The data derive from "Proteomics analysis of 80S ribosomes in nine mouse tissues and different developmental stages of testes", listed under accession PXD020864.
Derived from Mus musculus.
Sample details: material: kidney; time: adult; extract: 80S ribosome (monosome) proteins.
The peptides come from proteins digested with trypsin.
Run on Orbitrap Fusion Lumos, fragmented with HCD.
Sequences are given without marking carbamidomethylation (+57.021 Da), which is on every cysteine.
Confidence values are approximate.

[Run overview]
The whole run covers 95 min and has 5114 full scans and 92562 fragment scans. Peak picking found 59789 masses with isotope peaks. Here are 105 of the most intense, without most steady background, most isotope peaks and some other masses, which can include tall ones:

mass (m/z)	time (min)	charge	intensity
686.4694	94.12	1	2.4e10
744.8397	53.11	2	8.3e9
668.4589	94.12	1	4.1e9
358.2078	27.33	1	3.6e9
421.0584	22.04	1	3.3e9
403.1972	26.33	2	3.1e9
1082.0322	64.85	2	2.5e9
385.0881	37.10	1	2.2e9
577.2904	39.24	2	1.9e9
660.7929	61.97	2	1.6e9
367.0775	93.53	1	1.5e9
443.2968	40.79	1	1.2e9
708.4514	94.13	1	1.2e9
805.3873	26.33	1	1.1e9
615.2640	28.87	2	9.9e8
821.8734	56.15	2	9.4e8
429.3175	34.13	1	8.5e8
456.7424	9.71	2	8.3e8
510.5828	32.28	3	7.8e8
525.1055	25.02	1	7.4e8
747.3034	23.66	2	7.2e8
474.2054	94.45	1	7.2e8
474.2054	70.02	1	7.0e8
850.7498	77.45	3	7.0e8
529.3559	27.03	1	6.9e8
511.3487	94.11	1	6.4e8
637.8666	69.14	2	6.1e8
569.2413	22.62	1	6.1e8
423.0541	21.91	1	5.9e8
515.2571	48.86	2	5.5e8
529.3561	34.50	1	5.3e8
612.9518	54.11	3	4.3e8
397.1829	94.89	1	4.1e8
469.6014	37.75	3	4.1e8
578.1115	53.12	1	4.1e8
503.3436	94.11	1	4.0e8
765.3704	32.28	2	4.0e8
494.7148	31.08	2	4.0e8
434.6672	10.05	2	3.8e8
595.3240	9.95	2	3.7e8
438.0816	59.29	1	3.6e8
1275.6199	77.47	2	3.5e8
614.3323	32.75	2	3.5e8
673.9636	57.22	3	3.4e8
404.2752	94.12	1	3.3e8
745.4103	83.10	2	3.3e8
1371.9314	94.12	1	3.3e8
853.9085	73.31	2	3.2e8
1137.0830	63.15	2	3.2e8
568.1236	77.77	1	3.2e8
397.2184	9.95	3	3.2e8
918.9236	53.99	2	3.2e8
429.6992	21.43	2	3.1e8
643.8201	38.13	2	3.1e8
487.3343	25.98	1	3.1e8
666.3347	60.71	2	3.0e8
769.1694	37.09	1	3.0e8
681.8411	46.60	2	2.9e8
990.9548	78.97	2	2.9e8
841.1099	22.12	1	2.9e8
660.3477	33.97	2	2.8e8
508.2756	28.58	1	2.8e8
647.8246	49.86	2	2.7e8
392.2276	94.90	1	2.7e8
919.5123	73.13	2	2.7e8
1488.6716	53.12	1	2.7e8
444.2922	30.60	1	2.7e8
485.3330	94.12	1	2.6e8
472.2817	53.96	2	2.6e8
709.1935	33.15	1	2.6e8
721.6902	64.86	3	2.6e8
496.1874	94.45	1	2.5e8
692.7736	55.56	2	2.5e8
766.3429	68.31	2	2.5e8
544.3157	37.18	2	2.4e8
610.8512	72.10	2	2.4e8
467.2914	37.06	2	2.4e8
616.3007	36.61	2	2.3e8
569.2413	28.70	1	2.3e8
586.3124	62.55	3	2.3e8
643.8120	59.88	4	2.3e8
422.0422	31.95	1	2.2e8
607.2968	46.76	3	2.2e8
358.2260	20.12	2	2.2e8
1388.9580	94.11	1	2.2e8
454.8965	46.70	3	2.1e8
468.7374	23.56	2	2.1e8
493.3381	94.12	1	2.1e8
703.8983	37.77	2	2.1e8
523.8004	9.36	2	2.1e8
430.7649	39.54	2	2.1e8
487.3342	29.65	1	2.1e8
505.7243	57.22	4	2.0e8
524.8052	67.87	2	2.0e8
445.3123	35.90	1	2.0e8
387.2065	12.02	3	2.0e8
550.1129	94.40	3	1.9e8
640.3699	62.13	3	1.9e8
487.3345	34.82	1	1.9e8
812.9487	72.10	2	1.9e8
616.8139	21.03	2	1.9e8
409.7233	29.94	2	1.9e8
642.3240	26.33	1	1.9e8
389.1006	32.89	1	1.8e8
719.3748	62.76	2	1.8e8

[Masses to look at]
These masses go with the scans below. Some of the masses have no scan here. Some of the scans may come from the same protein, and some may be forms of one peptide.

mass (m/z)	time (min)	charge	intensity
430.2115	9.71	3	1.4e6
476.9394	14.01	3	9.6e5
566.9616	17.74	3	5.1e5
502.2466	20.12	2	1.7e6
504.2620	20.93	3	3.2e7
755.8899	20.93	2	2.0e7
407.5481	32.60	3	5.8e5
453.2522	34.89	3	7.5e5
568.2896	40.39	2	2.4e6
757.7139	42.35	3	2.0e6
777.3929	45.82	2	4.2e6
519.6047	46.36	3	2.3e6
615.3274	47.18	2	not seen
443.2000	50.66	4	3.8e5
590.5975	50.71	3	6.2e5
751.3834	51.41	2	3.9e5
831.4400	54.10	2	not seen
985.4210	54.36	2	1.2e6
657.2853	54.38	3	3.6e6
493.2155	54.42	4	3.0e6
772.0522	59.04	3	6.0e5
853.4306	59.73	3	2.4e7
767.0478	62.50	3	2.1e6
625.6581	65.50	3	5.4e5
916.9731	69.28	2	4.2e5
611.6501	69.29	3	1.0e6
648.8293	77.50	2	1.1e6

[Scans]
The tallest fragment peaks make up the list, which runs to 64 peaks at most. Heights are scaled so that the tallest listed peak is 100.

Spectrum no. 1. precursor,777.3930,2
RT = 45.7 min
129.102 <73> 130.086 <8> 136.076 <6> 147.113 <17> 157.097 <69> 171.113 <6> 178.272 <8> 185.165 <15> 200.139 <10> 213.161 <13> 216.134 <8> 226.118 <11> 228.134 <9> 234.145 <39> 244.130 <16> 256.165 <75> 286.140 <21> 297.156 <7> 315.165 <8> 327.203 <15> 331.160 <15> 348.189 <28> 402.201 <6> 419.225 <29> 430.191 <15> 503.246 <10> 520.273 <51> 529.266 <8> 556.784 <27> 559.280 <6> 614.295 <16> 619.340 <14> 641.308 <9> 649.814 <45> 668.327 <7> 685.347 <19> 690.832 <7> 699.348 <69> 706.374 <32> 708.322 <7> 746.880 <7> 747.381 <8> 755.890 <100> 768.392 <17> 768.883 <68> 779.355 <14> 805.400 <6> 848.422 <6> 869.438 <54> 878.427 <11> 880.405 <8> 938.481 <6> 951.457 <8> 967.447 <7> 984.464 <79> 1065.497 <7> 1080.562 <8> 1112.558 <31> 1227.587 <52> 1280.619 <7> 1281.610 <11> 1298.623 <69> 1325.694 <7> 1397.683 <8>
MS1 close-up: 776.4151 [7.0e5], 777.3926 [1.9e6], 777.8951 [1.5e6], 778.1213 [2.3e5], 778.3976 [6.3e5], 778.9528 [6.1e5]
Matched peaks: 147.113 y1 +K, 234.145 y2 +S, 348.189 y3 +N, 419.225 y4 +A, 520.273 y5 +T, 619.340 y6 +V, 706.374 y7 +S, 869.438 y8 +Y, 984.464 y9 +D, 1112.558 y10 +K, 556.784 y10(2+), 1227.587 y11 +D, 614.295 y11(2+), 1298.623 y12 +A, 649.814 y12(2+), 1397.683 y13 +V, 699.348 y13(2+), 157.097 b1 +(+43.01)-I, 256.165 b2 +V, 327.203 b3 +A, 685.347 b6 +DKD, 848.422 b7 +Y, 130.086 y1-NH3, 216.134 y2-H2O, 331.160 y3-NH3, 402.201 y4-NH3, 503.246 y5-NH3, 1280.619 y12-H2O, 641.308 y12-NH3(2+), 690.832 y13-NH3(2+), 668.327 b6-NH3, 559.280 b10-H2O(2+), 129.102 a1, 768.392 prec-H2O(2+), 768.883 prec-NH3(2+), 171.113 int(VA), 244.130 int(DK), 286.140 int(VAD), 315.165 int(ADK), 430.191 int(ADKD), 136.076 immonium Y
Proposed peptide: (+43.01)-IVADKDYSVTANSK
Match probability: 0.90
Source protein: L-lactate dehydrogenase B chain (Ldhb, P16125)

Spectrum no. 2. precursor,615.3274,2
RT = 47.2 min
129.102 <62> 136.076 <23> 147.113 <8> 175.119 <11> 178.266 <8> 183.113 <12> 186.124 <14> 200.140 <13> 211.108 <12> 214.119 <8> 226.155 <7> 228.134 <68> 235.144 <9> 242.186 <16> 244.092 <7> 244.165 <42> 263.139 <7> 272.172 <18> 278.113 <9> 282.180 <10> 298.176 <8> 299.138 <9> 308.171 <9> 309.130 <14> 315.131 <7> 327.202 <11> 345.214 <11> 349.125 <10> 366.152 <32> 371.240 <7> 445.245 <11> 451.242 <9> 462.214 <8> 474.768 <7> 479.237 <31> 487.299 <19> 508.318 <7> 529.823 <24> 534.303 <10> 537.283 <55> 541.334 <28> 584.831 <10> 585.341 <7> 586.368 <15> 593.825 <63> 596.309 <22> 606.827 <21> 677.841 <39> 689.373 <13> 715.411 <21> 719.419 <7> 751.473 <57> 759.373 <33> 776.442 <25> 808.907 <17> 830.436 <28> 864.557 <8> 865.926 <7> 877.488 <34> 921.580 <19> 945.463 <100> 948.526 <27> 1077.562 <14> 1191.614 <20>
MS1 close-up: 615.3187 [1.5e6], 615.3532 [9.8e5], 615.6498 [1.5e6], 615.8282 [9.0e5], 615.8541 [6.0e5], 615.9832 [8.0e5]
Matched peaks: 175.119 y1 +R, 487.299 y4 +AQL, 586.368 y5 +V, 715.411 y6 +E, 830.436 y7 +D, 945.463 y8 +D, 537.283 y9(2+) +K, 129.102 a1
Proposed peptide: (+43.01)-LKDDEVAQLR
Match probability: 0.85
Not ruled out: something unlisted (0.15)
Source protein: L-lactate dehydrogenase B chain (Ldhb, P16125)

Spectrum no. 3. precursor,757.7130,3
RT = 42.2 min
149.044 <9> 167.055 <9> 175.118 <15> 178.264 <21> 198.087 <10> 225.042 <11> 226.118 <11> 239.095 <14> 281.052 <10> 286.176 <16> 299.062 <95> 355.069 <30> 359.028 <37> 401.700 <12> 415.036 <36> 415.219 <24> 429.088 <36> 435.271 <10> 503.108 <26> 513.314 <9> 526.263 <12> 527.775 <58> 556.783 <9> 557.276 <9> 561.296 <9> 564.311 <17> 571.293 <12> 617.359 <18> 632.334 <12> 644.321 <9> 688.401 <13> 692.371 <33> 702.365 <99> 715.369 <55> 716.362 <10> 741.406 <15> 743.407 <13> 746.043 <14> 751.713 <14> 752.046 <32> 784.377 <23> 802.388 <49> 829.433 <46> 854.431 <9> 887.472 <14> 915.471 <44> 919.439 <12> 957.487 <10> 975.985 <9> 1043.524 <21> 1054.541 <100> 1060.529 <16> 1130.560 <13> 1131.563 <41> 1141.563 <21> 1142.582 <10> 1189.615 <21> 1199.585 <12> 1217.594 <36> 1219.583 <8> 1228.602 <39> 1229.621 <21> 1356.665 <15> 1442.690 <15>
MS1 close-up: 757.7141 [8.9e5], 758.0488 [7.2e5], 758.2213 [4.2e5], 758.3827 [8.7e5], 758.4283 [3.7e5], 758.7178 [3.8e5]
Matched peaks: 175.118 y1 +R, 435.271 y3 +LF, 564.311 y4 +E, 692.371 y5 +Q, 829.433 y6 +H, 415.219 y6(2+), 957.487 y7 +Q, 1054.541 y8 +P, 527.775 y8(2+), 1141.563 y9 +S, 571.293 y9(2+), 1228.602 y10 +S, 1356.665 y11 +Q, 644.321 b5, 802.388 b7 +AS, 401.700 b7(2+), 915.471 b8 +L, 1043.524 b9 +Q, 1130.560 b10 +S, 1217.594 b11 +S, 1442.690 b13 +PQ, 784.377 b7-H2O, 556.783 b10-H2O(2+), 557.276 b10-NH3(2+), 1199.585 b11-H2O, 887.472 a8, 751.713 prec-H2O(3+), 752.046 prec-NH3(3+), 226.118 int(PQ)
Proposed peptide: IRENMASLQSSPQHQELFR
Match probability: 0.99
Source protein: Very long-chain specific acyl-CoA dehydrogenase, mitochondrial (Acadvl, P50544)

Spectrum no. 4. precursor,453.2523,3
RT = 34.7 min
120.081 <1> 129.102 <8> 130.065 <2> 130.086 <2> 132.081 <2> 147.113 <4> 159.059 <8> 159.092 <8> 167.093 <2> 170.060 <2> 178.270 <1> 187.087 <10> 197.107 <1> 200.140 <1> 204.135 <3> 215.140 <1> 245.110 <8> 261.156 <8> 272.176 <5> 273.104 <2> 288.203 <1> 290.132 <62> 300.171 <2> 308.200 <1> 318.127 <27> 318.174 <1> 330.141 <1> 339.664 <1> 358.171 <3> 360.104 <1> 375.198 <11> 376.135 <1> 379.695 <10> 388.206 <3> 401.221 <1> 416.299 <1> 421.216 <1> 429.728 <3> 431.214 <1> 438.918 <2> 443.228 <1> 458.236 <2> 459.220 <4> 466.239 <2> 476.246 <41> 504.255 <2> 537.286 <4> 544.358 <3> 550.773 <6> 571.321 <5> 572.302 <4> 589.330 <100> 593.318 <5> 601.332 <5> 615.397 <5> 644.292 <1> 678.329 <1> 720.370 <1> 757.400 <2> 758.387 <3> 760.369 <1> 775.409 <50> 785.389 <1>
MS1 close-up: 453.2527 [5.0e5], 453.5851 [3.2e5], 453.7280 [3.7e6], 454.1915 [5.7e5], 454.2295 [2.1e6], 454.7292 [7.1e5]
Matched peaks: 147.113 y1 +K, 416.299 y3 +LR, 544.358 y4 +Q, 615.397 y5 +A, 308.200 y5(2+), 537.286 y9(2+), 601.332 y10(2+) +K, 401.221 y10(3+), 644.292 b5, 130.086 y1-NH3, 200.140 y3-NH3(2+), 129.102 a1
Proposed peptide: (+43.01)-LKDDEVAQLRK
Match probability: 0.35
Not ruled out: something unlisted (0.65)
Source protein: L-lactate dehydrogenase B chain (Ldhb, P16125), if the peptide is right

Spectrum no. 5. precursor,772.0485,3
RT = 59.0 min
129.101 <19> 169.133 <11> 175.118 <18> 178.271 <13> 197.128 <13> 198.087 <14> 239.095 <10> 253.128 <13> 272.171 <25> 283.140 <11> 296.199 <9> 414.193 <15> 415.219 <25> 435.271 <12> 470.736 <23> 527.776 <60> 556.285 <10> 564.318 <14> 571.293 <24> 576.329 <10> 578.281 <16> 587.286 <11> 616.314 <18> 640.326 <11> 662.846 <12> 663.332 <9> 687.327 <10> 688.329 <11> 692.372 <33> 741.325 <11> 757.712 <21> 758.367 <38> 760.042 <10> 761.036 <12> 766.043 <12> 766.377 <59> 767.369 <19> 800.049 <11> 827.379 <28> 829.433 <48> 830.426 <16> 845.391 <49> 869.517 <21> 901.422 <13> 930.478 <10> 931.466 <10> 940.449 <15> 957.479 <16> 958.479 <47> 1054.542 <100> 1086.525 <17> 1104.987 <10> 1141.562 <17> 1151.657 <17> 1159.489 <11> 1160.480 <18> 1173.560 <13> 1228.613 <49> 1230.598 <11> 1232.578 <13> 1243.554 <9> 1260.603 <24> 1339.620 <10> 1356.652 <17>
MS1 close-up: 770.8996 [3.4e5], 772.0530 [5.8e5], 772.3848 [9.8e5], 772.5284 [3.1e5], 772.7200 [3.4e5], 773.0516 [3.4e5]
Against scan 3, the neutral mass is about 43.01 Da heavier. The peaks in common include that scan's y6(2+), y7, y8, y8(2+), y9, y9(2+), y10 and y11. Moved by the same mass: scan 3's b5 to 687.327, b7 to 845.391, b8 to 958.479, b9 to 1086.525, b10 to 1173.560.
Matched peaks: 175.118 y1 +R, 435.271 y3 +LF, 564.318 y4 +E, 692.372 y5 +Q, 829.433 y6 +H, 415.219 y6(2+), 957.479 y7 +Q, 1054.542 y8 +P, 527.776 y8(2+), 1141.562 y9 +S, 571.293 y9(2+), 1228.613 y10 +S, 1356.652 y11 +Q, 556.285 b4, 687.327 b5 +M, 758.367 b6 +A, 845.391 b7 +S, 958.479 b8 +L, 1086.525 b9 +Q, 1173.560 b10 +S, 587.286 b10(2+), 1260.603 b11 +S, 940.449 b16(2+), 741.325 b6-NH3, 827.379 b7-H2O, 414.193 b7-H2O(2+), 470.736 b8-H2O(2+), 578.281 b10-H2O(2+), 1243.554 b11-NH3, 1339.620 b12-H2O, 129.101 a1, 930.478 a8, 766.043 prec-H2O(3+), 766.377 prec-NH3(3+)
Proposed peptide: (+43.01)-IRENMASLQSSPQHQELFR
Match probability: 0.80
Not ruled out: something unlisted (0.20)
Source protein: Very long-chain specific acyl-CoA dehydrogenase, mitochondrial (Acadvl, P50544), if the peptide is right

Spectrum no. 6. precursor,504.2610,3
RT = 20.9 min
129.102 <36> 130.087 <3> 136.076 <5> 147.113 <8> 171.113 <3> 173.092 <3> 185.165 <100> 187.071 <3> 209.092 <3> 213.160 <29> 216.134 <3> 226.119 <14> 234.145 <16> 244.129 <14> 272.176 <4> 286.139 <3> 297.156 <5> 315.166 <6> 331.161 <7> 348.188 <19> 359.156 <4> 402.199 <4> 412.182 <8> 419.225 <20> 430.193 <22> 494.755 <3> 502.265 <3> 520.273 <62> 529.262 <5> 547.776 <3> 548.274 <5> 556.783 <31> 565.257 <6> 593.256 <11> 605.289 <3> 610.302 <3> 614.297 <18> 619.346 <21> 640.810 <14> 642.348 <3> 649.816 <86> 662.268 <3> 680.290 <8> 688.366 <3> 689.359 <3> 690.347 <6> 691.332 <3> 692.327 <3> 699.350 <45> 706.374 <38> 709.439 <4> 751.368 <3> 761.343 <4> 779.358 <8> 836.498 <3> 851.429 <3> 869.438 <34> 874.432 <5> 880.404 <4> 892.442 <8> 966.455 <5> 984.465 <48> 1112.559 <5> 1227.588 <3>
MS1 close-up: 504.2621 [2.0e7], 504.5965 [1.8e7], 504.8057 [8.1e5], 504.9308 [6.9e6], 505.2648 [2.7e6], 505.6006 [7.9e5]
Compared with scan 1, the neutral mass is about 43.01 Da lighter. Recurring here: scan 1's y8, y9, y10, y10(2+), y11, y11(2+), y12(2+) and y13(2+). Moved by the same mass: scan 1's b2 to 213.160, b6 to 642.348.
Matched peaks: 147.113 y1 +K, 234.145 y2 +S, 348.188 y3 +N, 419.225 y4 +A, 520.273 y5 +T, 619.346 y6 +V, 706.374 y7 +S, 869.438 y8 +Y, 984.465 y9 +D, 1112.559 y10 +K, 556.783 y10(2+), 1227.588 y11 +D, 614.297 y11(2+), 649.816 y12(2+) +A, 699.350 y13(2+) +V, 213.160 b2 +IV, 642.348 b6, 892.442 b8 +YS, 129.102 y1-H2O, 130.087 y1-NH3, 216.134 y2-H2O, 331.161 y3-NH3, 402.199 y4-NH3, 502.265 y5-H2O, 688.366 y7-H2O, 851.429 y8-H2O, 966.455 y9-H2O, 547.776 y10-H2O(2+), 548.274 y10-NH3(2+), 605.289 y11-H2O(2+), 640.810 y12-H2O(2+), 690.347 y13-H2O(2+), 874.432 b8-H2O, 185.165 a2, 171.113 int(VA), 173.092 int(TA), 187.071 int(AD), 244.129 int(DK), 286.139 int(VAD), 315.166 int(ADK), 359.156 int(DKD), 430.193 int(ADKD), 136.076 immonium Y
Proposed peptide: IVADKDYSVTANSK
Match probability: 0.99
Source protein: L-lactate dehydrogenase B chain (Ldhb, P16125)

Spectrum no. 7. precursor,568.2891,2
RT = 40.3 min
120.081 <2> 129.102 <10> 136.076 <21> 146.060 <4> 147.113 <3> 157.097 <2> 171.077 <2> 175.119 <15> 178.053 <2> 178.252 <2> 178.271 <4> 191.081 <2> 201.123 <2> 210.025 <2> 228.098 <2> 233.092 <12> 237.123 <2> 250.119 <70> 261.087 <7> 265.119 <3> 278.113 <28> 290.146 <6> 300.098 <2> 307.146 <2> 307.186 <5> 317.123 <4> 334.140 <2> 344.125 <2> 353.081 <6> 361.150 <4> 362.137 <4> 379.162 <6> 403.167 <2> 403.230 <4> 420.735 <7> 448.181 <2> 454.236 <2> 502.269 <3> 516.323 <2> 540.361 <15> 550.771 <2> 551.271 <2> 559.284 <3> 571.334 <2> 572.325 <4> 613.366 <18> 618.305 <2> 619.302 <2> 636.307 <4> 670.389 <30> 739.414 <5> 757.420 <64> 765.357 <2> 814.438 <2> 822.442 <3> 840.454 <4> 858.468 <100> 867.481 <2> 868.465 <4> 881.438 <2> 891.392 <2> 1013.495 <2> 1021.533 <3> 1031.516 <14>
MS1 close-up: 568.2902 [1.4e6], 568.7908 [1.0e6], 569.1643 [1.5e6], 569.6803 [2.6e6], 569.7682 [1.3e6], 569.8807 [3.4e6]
Matched peaks: 175.119 y1 +R, 290.146 y2 +D, 403.230 y3 +L, 613.366 y5 +PL, 307.186 y5(2+), 670.389 y6 +G, 757.420 y7 +S, 858.468 y8 +T, 1021.533 y9 +Y, 278.113 b2 +NY, 379.162 b3 +T, 739.414 y7-H2O, 840.454 y8-H2O, 420.735 y8-H2O(2+), 502.269 y9-H2O(2+), 261.087 b2-NH3, 361.150 b3-H2O, 362.137 b3-NH3, 448.181 b4-H2O, 250.119 a2, 559.284 prec-H2O(2+), 237.123 int(YT-CO), 265.119 int(YT), 136.076 immonium Y
Proposed peptide: NYTSGPLLDR
Match probability: 0.99
Source protein: Inositol oxygenase (Miox, Q9QXN5)

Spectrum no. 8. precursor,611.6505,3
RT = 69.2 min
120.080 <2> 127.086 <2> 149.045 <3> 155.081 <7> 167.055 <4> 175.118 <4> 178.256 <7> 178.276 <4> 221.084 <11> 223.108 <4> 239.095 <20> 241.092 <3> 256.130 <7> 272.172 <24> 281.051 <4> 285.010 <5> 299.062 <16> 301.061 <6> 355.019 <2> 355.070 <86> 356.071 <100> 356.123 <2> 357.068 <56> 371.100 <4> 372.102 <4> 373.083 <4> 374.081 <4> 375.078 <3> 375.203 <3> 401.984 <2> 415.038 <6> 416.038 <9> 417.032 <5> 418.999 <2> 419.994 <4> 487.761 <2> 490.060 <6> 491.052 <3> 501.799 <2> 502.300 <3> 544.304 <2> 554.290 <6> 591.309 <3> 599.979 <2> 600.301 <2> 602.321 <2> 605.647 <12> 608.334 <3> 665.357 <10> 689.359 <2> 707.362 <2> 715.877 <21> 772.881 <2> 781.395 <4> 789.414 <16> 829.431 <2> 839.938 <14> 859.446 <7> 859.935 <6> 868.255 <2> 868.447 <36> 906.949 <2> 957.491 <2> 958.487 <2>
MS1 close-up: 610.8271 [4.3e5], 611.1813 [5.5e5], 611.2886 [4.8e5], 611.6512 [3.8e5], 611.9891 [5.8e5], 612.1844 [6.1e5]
Matched peaks: 175.118 y1 +R, 272.172 y2 +P, 487.761 y8(2+), 544.304 y9(2+) +I, 608.334 y10(2+) +Q, 665.357 y11(2+) +N, 715.877 y12(2+) +T, 789.414 y13(2+) +F, 839.938 y14(2+) +T, 868.447 y15(2+) +G, 155.081 b2 +PG, 256.130 b3 +T, 781.395 b14(2+), 829.431 y7-NH3, 957.491 y8-NH3, 707.362 y12-NH3(2+), 859.935 y15-NH3(2+), 772.881 b14-NH3(2+), 127.086 a2, 605.647 prec-H2O(3+), 120.080 immonium F, 958.487 y8-NH3 13C
Proposed peptide: PGTFTNQIQAAFREPR
Match probability: 0.99
Source protein: Small ribosomal subunit protein uS2 (Rpsa, P14206)

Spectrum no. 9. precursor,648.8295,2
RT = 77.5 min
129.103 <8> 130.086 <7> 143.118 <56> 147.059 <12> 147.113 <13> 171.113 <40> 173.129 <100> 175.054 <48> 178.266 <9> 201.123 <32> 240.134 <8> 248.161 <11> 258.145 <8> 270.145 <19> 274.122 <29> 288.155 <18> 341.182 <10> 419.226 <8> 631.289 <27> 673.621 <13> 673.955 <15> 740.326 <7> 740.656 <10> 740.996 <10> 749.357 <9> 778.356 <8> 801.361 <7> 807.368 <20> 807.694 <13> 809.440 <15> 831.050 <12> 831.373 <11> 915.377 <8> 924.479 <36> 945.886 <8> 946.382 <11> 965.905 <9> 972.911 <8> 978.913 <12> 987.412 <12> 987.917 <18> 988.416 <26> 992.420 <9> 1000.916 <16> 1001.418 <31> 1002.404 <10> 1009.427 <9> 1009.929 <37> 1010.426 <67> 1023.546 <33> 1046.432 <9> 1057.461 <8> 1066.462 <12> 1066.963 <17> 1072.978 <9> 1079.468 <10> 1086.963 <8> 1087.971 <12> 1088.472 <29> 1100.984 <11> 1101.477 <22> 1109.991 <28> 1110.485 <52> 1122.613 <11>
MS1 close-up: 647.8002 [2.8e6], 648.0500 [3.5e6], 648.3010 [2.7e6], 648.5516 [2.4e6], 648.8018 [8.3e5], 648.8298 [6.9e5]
Matched peaks: 147.113 y1 +K, 809.440 y7, 924.479 y8 +D, 1023.546 y9 +V, 1122.613 y10 +V, 175.054 b1 +(+43.01)-M, 274.122 b2 +V, 129.103 y1-H2O, 130.086 y1-NH3, 147.059 a1
Proposed peptide: (+43.01)-MVVDSAYEVIK
Match probability: 0.90
Source protein: L-lactate dehydrogenase B chain (Ldhb, P16125)

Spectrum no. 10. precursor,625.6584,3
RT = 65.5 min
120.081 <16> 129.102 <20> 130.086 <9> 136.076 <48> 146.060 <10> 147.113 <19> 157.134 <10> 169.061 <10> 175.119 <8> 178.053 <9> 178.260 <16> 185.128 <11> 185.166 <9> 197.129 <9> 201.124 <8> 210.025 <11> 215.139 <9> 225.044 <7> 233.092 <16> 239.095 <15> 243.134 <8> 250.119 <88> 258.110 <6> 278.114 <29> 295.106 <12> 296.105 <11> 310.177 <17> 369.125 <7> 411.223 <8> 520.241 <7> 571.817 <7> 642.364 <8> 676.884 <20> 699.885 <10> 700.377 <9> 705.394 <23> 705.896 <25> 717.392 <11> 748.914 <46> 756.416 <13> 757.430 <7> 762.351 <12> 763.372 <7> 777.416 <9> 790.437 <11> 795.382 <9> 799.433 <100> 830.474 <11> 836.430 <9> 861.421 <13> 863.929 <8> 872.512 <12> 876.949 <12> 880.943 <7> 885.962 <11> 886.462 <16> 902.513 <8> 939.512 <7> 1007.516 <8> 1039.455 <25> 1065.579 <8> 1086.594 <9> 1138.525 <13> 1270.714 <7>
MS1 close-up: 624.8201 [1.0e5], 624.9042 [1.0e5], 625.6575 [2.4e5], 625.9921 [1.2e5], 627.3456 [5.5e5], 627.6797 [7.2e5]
Matched peaks: 147.113 y1 +K, 310.177 y2 +Y, 411.223 y3 +T, 571.817 y9(2+), 676.884 y11(2+) +PL, 705.394 y12(2+) +G, 748.914 y13(2+) +S, 799.433 y14(2+) +T, 278.114 b2 +NY, 129.102 y1-H2O, 130.086 y1-NH3, 790.437 y14-H2O(2+), 250.119 a2, 120.081 immonium F, 136.076 immonium Y, 705.896 y12(2+) 13C
Proposed peptide: NYTSGPLLDRVFTTYK
Match probability: 0.99
Source protein: Inositol oxygenase (Miox, Q9QXN5)

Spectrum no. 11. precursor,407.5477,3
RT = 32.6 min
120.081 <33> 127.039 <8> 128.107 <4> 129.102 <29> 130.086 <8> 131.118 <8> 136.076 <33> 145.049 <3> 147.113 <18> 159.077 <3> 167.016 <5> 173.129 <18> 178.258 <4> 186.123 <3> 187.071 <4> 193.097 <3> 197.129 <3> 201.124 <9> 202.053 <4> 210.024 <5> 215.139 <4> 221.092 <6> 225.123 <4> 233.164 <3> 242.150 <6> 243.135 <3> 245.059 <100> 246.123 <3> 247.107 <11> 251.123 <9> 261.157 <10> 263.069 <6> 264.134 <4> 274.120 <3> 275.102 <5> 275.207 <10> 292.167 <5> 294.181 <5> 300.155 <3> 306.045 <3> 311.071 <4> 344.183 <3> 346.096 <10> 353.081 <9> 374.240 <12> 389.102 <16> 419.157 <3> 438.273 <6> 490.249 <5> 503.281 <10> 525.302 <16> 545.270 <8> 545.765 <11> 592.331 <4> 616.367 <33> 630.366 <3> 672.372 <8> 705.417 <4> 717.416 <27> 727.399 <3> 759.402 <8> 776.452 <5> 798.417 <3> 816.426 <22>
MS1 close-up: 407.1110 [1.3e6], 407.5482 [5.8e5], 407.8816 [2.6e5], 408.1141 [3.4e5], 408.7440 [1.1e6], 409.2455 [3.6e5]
Matched peaks: 147.113 y1 +K, 275.207 y2 +K, 438.273 y3 +Y, 525.302 y4 +S, 672.372 y5 +F, 759.402 y6 +S, 816.426 y7 +G, 490.249 y8(2+) +Y, 242.150 b2 +IQ, 129.102 y1-H2O, 130.086 y1-NH3, 798.417 y7-H2O, 545.270 y9-H2O(2+), 545.765 y9-NH3(2+), 225.123 b2-NH3, 120.081 immonium F, 136.076 immonium Y
Proposed peptide: IQYGSFSYKK
Match probability: 0.99
Source protein: Inositol oxygenase (Miox, Q9QXN5)

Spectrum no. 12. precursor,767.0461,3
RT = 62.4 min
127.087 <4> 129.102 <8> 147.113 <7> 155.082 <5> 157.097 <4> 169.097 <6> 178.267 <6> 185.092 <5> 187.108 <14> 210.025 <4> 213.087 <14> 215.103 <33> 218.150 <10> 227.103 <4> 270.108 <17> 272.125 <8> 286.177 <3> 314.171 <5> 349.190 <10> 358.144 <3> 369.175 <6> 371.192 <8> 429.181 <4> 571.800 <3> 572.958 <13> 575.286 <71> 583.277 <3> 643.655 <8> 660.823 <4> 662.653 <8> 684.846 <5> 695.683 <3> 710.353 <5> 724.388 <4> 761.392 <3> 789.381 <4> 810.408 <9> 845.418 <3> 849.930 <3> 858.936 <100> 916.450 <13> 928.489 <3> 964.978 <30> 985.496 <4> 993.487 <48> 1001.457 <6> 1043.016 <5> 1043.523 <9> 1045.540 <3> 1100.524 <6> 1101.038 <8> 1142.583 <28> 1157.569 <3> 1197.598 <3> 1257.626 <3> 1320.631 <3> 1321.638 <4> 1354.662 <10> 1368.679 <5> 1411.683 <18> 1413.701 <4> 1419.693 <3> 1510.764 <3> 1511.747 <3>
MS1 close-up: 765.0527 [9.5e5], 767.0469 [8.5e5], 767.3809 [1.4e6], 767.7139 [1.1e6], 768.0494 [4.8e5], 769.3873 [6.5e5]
Matched peaks: 147.113 y1 +K, 218.150 y2 +A, 349.190 y3 +M, 575.286 y5 +PE, 789.381 y7 +VD, 1001.457 y9 +PD, 1157.569 y10 +R, 1320.631 y11 +Y, 660.823 y11(2+), 1419.693 y12 +V, 710.353 y12(2+), 810.408 y14(2+) +SL, 858.936 y15(2+) +P, 916.450 y16(2+) +D, 964.978 y17(2+) +P, 993.487 y18(2+) +G, 1043.016 y19(2+) +V, 695.683 y19(3+), 1100.524 y20(2+) +D, 215.103 b2 +VD, 314.171 b3 +V, 371.192 b4 +G, 583.277 b6 +PD, 1142.583 b11, 1510.764 b14 +RPD, 129.102 y1-H2O, 849.930 y15-H2O(2+), 187.108 a2, 286.177 a3, 127.087 int(GP-CO), 155.082 int(GP), 157.097 int(VG), 185.092 int(PS), 213.087 int(PD), 227.103 int(PE), 270.108 int(GPD), 272.125 int(DVG), 358.144 int(PEM), 369.175 int(DVGP), 429.181 int(PEMA), 1043.523 y19(2+) 13C, 1321.638 y11 13C
Proposed peptide: VDVGPDPSLVYRPDVDPEMAK
Match probability: 0.99
Source protein: Inositol oxygenase (Miox, Q9QXN5)

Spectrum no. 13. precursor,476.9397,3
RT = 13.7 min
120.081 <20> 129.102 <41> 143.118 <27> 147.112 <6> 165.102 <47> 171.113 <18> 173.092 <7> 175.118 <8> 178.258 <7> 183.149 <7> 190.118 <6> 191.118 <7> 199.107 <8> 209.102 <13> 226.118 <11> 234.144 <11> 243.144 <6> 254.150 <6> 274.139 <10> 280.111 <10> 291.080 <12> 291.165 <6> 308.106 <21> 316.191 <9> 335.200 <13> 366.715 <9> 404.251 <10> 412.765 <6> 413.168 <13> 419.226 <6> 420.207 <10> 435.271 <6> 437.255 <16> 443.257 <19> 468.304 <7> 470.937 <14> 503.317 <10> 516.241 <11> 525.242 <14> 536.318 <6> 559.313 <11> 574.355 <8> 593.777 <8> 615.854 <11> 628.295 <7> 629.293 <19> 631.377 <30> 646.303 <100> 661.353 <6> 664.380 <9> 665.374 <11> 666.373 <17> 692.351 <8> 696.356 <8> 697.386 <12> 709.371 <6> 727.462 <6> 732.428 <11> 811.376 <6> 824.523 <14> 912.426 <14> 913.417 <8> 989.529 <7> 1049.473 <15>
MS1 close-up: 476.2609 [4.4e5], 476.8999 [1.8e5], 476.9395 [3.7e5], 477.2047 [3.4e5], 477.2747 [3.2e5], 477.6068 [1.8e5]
Matched peaks: 147.112 y1 +K, 404.251 y3 +KE, 503.317 y4 +V, 574.355 y5 +A, 631.377 y6 +G, 316.191 y6(2+), 732.428 y7 +T, 366.715 y7(2+), 989.529 y10 +DAA, 559.313 y11(2+) +K, 615.854 y12(2+) +I, 664.380 y13(2+) +P, 443.257 y13(3+), 199.107 b2 +TP, 697.386 b7, 129.102 y1-H2O, 419.226 b9-H2O(2+), 171.113 a2, 470.937 prec-H2O(3+)
Proposed peptide: TPIKDAATGAVKEK
Match probability: 0.99
Source protein: Very long-chain specific acyl-CoA dehydrogenase, mitochondrial (Acadvl, P50544)

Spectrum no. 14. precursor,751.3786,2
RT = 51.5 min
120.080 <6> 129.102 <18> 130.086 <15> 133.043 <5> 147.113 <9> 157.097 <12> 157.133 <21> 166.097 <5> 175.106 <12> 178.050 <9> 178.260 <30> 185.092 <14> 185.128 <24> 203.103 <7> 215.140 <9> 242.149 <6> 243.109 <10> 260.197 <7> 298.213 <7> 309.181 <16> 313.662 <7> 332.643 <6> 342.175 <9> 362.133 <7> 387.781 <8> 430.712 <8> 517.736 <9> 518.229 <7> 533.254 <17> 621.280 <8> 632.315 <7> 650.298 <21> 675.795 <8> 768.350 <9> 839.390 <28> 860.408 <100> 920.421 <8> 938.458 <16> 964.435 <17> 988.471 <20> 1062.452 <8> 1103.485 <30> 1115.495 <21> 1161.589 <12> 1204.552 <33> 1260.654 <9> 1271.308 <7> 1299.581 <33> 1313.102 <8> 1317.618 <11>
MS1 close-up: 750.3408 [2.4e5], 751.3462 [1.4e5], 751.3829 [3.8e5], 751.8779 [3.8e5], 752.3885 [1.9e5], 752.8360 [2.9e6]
Matched peaks: 533.254 y4, 632.315 y5 +V, 860.408 y7 +PM, 430.712 y7(2+), 988.471 y8 +Q, 1103.485 y9 +D, 1204.552 y10 +T, 1317.618 y11 +L, 185.128 b2 +AI, 298.213 b3 +L, 157.133 a2, 133.043 immonium C(cam)
Proposed peptide: AILTDQPMVCTPR
Match probability: 0.99
Source protein: Retinol dehydrogenase 10 (Rdh10, Q8VCH7)

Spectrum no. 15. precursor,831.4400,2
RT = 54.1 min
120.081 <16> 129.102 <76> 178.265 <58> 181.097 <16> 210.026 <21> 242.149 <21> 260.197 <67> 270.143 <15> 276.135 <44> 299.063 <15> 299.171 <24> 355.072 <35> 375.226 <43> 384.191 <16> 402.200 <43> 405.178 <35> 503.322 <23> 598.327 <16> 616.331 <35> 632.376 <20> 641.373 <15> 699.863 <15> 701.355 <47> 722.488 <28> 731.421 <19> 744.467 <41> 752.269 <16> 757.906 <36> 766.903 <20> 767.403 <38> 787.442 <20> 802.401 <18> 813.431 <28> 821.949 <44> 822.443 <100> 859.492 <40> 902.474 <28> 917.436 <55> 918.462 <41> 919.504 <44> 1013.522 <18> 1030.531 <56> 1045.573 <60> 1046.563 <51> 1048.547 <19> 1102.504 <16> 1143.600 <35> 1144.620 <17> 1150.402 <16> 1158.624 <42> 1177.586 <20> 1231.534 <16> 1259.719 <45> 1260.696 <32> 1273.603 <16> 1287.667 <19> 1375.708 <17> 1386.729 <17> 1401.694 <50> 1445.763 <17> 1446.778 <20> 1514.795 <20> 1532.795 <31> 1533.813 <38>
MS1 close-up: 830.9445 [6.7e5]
Matched peaks: 260.197 y2 +LK, 375.226 y3 +D, 503.322 y4 +K, 744.467 y6 +IQ, 859.492 y7 +D, 1045.573 y8 +W, 1259.719 y10 +TL, 1445.763 y12 +AD, 1532.795 y13 +S, 766.903 y13(2+), 402.200 b4, 616.331 b6 +TL, 802.401 b7 +W, 917.436 b8 +D, 1030.531 b9 +I, 1401.694 b12 +QKD, 701.355 b12(2+), 1514.795 b13 +L, 757.906 b13(2+), 129.102 y1-H2O, 270.143 b3-NH3, 384.191 b4-H2O, 598.327 b6-H2O, 821.949 prec-H2O(2+), 822.443 prec-NH3(2+), 242.149 int(IQ), 767.403 y13(2+) 13C, 1446.778 y12 13C
Proposed peptide: KSADTLWDIQKDLK selected as M+1
Match probability: 0.90
Source protein: L-lactate dehydrogenase B chain (Ldhb, P16125)

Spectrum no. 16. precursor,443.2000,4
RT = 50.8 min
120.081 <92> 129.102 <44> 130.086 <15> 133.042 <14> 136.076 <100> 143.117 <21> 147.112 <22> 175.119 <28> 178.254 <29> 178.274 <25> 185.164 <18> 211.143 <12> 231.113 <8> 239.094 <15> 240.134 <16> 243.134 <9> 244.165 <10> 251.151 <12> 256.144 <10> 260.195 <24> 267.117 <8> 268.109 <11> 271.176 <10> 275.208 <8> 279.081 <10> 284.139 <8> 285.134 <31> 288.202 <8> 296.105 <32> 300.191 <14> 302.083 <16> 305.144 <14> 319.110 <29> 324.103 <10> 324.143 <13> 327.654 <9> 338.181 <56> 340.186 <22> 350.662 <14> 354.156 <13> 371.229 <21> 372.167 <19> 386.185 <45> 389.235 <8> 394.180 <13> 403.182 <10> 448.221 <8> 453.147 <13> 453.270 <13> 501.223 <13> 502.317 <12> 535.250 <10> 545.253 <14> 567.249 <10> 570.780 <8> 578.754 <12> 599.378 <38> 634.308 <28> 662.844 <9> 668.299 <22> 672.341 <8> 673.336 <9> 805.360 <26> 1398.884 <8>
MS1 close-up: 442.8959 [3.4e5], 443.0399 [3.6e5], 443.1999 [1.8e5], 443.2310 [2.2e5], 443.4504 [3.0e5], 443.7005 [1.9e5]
Matched peaks: 175.119 y1 +R, 338.181 y2 +Y, 567.249 y5 +GGD, 668.299 y6 +T, 805.360 y7 +H, 403.182 y7(2+), 285.134 b2 +FH, 372.167 b3 +S, 394.180 y7-H2O(2+), 354.156 b3-H2O, 501.223 b4-H2O, 120.081 immonium F, 136.076 immonium Y
Proposed peptide: FHSFYPWHTGGDYR
Match probability: 0.99
Source protein: Inositol oxygenase (Miox, Q9QXN5)

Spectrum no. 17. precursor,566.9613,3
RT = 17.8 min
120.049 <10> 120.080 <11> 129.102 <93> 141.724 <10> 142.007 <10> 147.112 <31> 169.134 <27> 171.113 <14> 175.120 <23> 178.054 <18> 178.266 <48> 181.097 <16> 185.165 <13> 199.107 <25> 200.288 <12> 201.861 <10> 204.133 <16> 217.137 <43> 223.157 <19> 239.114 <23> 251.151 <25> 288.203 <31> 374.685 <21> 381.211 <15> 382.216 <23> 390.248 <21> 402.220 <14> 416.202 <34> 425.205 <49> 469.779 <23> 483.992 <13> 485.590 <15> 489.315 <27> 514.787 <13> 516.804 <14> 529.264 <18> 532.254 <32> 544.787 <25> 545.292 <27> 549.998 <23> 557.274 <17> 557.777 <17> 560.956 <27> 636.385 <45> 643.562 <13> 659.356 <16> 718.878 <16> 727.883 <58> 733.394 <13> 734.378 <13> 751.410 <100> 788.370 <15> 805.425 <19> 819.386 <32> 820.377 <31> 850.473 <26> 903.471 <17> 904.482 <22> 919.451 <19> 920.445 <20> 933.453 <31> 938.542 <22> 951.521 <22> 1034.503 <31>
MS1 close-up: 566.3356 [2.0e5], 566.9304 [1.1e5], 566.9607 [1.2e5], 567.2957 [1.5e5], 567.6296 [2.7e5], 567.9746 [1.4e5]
Matched peaks: 147.112 y1 +K, 390.248 y3 +SR, 489.315 y4 +V, 636.385 y5 +F, 751.410 y6 +D, 850.473 y7 +V, 951.521 y8 +T, 659.356 y11(2+) +THQ, 727.883 y12(2+) +H, 485.590 y12(3+), 374.685 b6(2+), 425.205 b7(2+) +T, 532.254 b9(2+) +VD, 129.102 y1-H2O, 733.394 y6-H2O, 734.378 y6-NH3, 718.878 y12-H2O(2+), 416.202 b7-H2O(2+), 217.137 a2, 560.956 prec-H2O(3+), 120.080 immonium F
Proposed peptide: LMHTHQTVDFVSRK
Match probability: 0.99
Source protein: Inositol oxygenase (Miox, Q9QXN5)

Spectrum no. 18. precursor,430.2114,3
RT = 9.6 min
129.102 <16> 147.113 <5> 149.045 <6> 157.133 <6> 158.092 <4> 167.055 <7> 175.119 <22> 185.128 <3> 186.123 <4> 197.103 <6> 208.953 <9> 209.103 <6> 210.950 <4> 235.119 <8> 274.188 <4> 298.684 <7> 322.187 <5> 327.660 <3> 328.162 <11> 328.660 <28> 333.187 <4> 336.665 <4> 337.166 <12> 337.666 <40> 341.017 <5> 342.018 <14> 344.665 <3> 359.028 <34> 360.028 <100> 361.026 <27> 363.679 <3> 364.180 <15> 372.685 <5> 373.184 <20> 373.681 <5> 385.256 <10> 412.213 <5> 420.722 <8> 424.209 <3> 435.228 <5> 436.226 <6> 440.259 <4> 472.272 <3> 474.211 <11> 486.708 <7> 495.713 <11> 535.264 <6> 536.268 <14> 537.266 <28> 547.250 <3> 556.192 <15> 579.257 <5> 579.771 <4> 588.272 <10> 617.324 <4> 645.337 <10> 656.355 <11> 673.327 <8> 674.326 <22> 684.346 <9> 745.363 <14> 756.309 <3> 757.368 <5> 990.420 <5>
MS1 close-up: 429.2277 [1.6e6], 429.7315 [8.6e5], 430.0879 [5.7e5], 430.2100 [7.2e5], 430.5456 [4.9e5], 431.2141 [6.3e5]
Matched peaks: 990.420 y8, 588.272 y10(2+) +GK, 424.209 b8(2+), 579.771 y10-NH3(2+)
Proposed peptide: LGKCSATEFYL
Match probability: 0.65
Not ruled out: something unlisted (0.35)
Source protein: Uncharacterized protein (Mir223hg, Q3TDG6), if the peptide is right

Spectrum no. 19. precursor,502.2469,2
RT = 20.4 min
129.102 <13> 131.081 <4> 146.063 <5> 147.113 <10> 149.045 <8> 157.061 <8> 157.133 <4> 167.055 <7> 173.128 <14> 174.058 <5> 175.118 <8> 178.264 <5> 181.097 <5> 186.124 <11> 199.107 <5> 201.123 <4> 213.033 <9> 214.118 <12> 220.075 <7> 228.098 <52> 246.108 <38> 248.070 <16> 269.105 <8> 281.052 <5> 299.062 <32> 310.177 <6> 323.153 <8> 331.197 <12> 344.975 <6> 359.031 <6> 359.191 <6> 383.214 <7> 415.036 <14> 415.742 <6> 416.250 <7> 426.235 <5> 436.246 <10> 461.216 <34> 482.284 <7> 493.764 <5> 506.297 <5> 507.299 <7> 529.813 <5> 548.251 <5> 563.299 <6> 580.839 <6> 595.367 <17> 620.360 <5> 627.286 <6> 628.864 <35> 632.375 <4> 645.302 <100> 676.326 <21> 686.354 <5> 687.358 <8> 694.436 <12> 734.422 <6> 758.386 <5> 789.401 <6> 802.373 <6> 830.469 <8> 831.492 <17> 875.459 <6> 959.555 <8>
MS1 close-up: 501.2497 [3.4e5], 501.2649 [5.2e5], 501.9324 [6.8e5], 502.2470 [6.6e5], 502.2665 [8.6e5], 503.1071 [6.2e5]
Matched peaks: 147.113 y1 +K, 461.216 y4 +PCG, 548.251 y5 +S, 645.302 y6 +P, 323.153 y6(2+), 758.386 y7 +I, 246.108 b3 +SSA, 359.191 b4 +I, 129.102 y1-H2O, 186.124 y2-H2O, 627.286 y6-H2O, 157.061 b2-H2O, 228.098 b3-H2O, 331.197 a4
Proposed peptide: SSAIPSPCGK
Match probability: 0.99
Source protein: Very long-chain specific acyl-CoA dehydrogenase, mitochondrial (Acadvl, P50544)

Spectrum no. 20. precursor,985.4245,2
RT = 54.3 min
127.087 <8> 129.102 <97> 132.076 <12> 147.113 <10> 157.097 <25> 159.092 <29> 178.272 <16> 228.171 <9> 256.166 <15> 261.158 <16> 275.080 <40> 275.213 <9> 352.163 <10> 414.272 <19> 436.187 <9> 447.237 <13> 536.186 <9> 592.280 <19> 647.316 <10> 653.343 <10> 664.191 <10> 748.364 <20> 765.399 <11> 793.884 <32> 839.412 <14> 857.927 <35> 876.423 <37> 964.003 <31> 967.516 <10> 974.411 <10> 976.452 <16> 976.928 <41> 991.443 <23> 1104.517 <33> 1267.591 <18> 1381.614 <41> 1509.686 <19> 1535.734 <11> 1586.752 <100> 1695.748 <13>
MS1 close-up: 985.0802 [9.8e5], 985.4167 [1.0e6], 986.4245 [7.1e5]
Matched peaks: 147.113 y1 +K, 436.187 y3 +CE, 592.280 y4 +R, 876.423 y6 +FH, 991.443 y7 +D, 1104.517 y8 +L, 1267.591 y9 +Y, 1381.614 y10 +N, 1509.686 y11 +Q, 1695.748 y12 +W, 275.080 b2 +NC, 129.102 y1-H2O, 974.411 y7-NH3, 976.928 prec-NH3(2+), 159.092 immonium W
Proposed peptide: NCWQNYLDFHRCEK
Match probability: 0.99
Source protein: Cytochrome c oxidase subunit 6B1 (Cox6b1, P56391)

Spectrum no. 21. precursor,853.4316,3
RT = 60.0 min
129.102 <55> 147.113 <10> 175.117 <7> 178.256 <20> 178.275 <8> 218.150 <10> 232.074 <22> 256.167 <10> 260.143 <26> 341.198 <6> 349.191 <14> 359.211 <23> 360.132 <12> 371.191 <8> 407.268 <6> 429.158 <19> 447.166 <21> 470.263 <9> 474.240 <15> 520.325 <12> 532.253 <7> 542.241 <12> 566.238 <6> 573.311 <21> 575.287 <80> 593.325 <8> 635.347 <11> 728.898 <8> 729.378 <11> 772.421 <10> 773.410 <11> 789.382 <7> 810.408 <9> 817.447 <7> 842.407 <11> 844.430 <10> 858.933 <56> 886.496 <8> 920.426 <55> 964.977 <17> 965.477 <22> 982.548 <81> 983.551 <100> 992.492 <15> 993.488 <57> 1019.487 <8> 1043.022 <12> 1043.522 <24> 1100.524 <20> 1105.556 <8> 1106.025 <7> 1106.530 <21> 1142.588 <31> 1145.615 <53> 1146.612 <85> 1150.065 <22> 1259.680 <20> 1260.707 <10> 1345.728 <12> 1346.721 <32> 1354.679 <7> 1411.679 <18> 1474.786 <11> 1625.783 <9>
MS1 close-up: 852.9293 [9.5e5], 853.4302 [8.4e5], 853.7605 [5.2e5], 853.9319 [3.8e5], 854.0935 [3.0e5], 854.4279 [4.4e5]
Against scan 12, the neutral mass is about 259.16 Da heavier. Recurring here: scan 12's y5, y7, y14(2+), y15(2+), y17(2+), y18(2+), y19(2+) and y20(2+).
Matched peaks: 147.113 y1 +K, 218.150 y2 +A, 349.191 y3 +M, 575.287 y5 +PE, 789.382 y7 +VD, 810.408 y14(2+), 858.933 y15(2+) +P, 964.977 y17(2+) +PD, 993.488 y18(2+) +G, 1043.022 y19(2+) +V, 1100.524 y20(2+) +D, 1150.065 y21(2+) +V, 260.143 b2 +MK, 359.211 b3 +V, 474.240 b4 +D, 573.311 b5 +V, 842.407 b8 +GPD, 992.492 b18(2+), 1105.556 b20(2+) +PE, 129.102 y1-H2O, 341.198 b3-H2O, 371.191 int(VDVG), 532.253 int(YRPD), 965.477 y17(2+) 13C, 1043.522 y19(2+) 13C
Proposed peptide: MKVDVGPDPSLVYRPDVDPEMAK
Match probability: 0.90
Source protein: Inositol oxygenase (Miox, Q9QXN5)

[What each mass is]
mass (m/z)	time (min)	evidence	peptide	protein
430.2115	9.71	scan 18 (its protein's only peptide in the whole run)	LGKCSATEFYL (uncertain)	Mir223hg, if the peptide is right (rests on one peptide)
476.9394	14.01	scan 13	TPIKDAATGAVKEK	Acadvl
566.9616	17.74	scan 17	LMHTHQTVDFVSRK	Miox
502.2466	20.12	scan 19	SSAIPSPCGK	Acadvl
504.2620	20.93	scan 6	IVADKDYSVTANSK	Ldhb
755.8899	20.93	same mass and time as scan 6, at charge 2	IVADKDYSVTANSK	Ldhb
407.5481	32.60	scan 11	IQYGSFSYKK	Miox
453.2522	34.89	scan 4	(+43.01)-LKDDEVAQLRK (only a guess)	Ldhb, if the peptide is right
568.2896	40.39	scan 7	NYTSGPLLDR	Miox
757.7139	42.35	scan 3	IRENMASLQSSPQHQELFR	Acadvl
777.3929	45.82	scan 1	(+43.01)-IVADKDYSVTANSK	Ldhb
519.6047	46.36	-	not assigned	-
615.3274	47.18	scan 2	(+43.01)-LKDDEVAQLR	Ldhb
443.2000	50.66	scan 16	FHSFYPWHTGGDYR	Miox
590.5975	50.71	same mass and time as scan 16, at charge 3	FHSFYPWHTGGDYR	Miox
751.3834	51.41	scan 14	AILTDQPMVCTPR	Rdh10
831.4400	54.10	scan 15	KSADTLWDIQKDLK selected as M+1	Ldhb
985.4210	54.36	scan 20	NCWQNYLDFHRCEK	Cox6b1
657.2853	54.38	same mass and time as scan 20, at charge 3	NCWQNYLDFHRCEK	Cox6b1
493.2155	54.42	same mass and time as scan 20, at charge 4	NCWQNYLDFHRCEK	Cox6b1
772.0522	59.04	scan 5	(+43.01)-IRENMASLQSSPQHQELFR (uncertain)	Acadvl, if the peptide is right
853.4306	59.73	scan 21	MKVDVGPDPSLVYRPDVDPEMAK	Miox
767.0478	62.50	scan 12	VDVGPDPSLVYRPDVDPEMAK	Miox
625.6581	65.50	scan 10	NYTSGPLLDRVFTTYK	Miox
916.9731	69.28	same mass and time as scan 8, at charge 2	PGTFTNQIQAAFREPR	Rpsa
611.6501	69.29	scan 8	PGTFTNQIQAAFREPR	Rpsa
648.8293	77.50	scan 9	(+43.01)-MVVDSAYEVIK	Ldhb

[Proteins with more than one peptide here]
- Scans 1, 2, 6, 9 and 15: 4 peptides of L-lactate dehydrogenase B chain (Ldhb, P16125). These scans cover residues 78-91, 234-244 and 309-332 of its 334 residues. Scan 4 may belong here too.
- Scans 3, 13 and 19: 3 peptides of Very long-chain specific acyl-CoA dehydrogenase, mitochondrial (Acadvl, P50544). These scans cover residues 231-240, 266-279 and 615-633 of its 656 residues. Scan 5 may belong here too.
- Scans 7, 10, 11, 12, 16, 17 and 21: 7 peptides of Inositol oxygenase (Miox, Q9QXN5). These scans cover residues 1-23, 30-59, 61-70 and 219-232 of its 285 residues.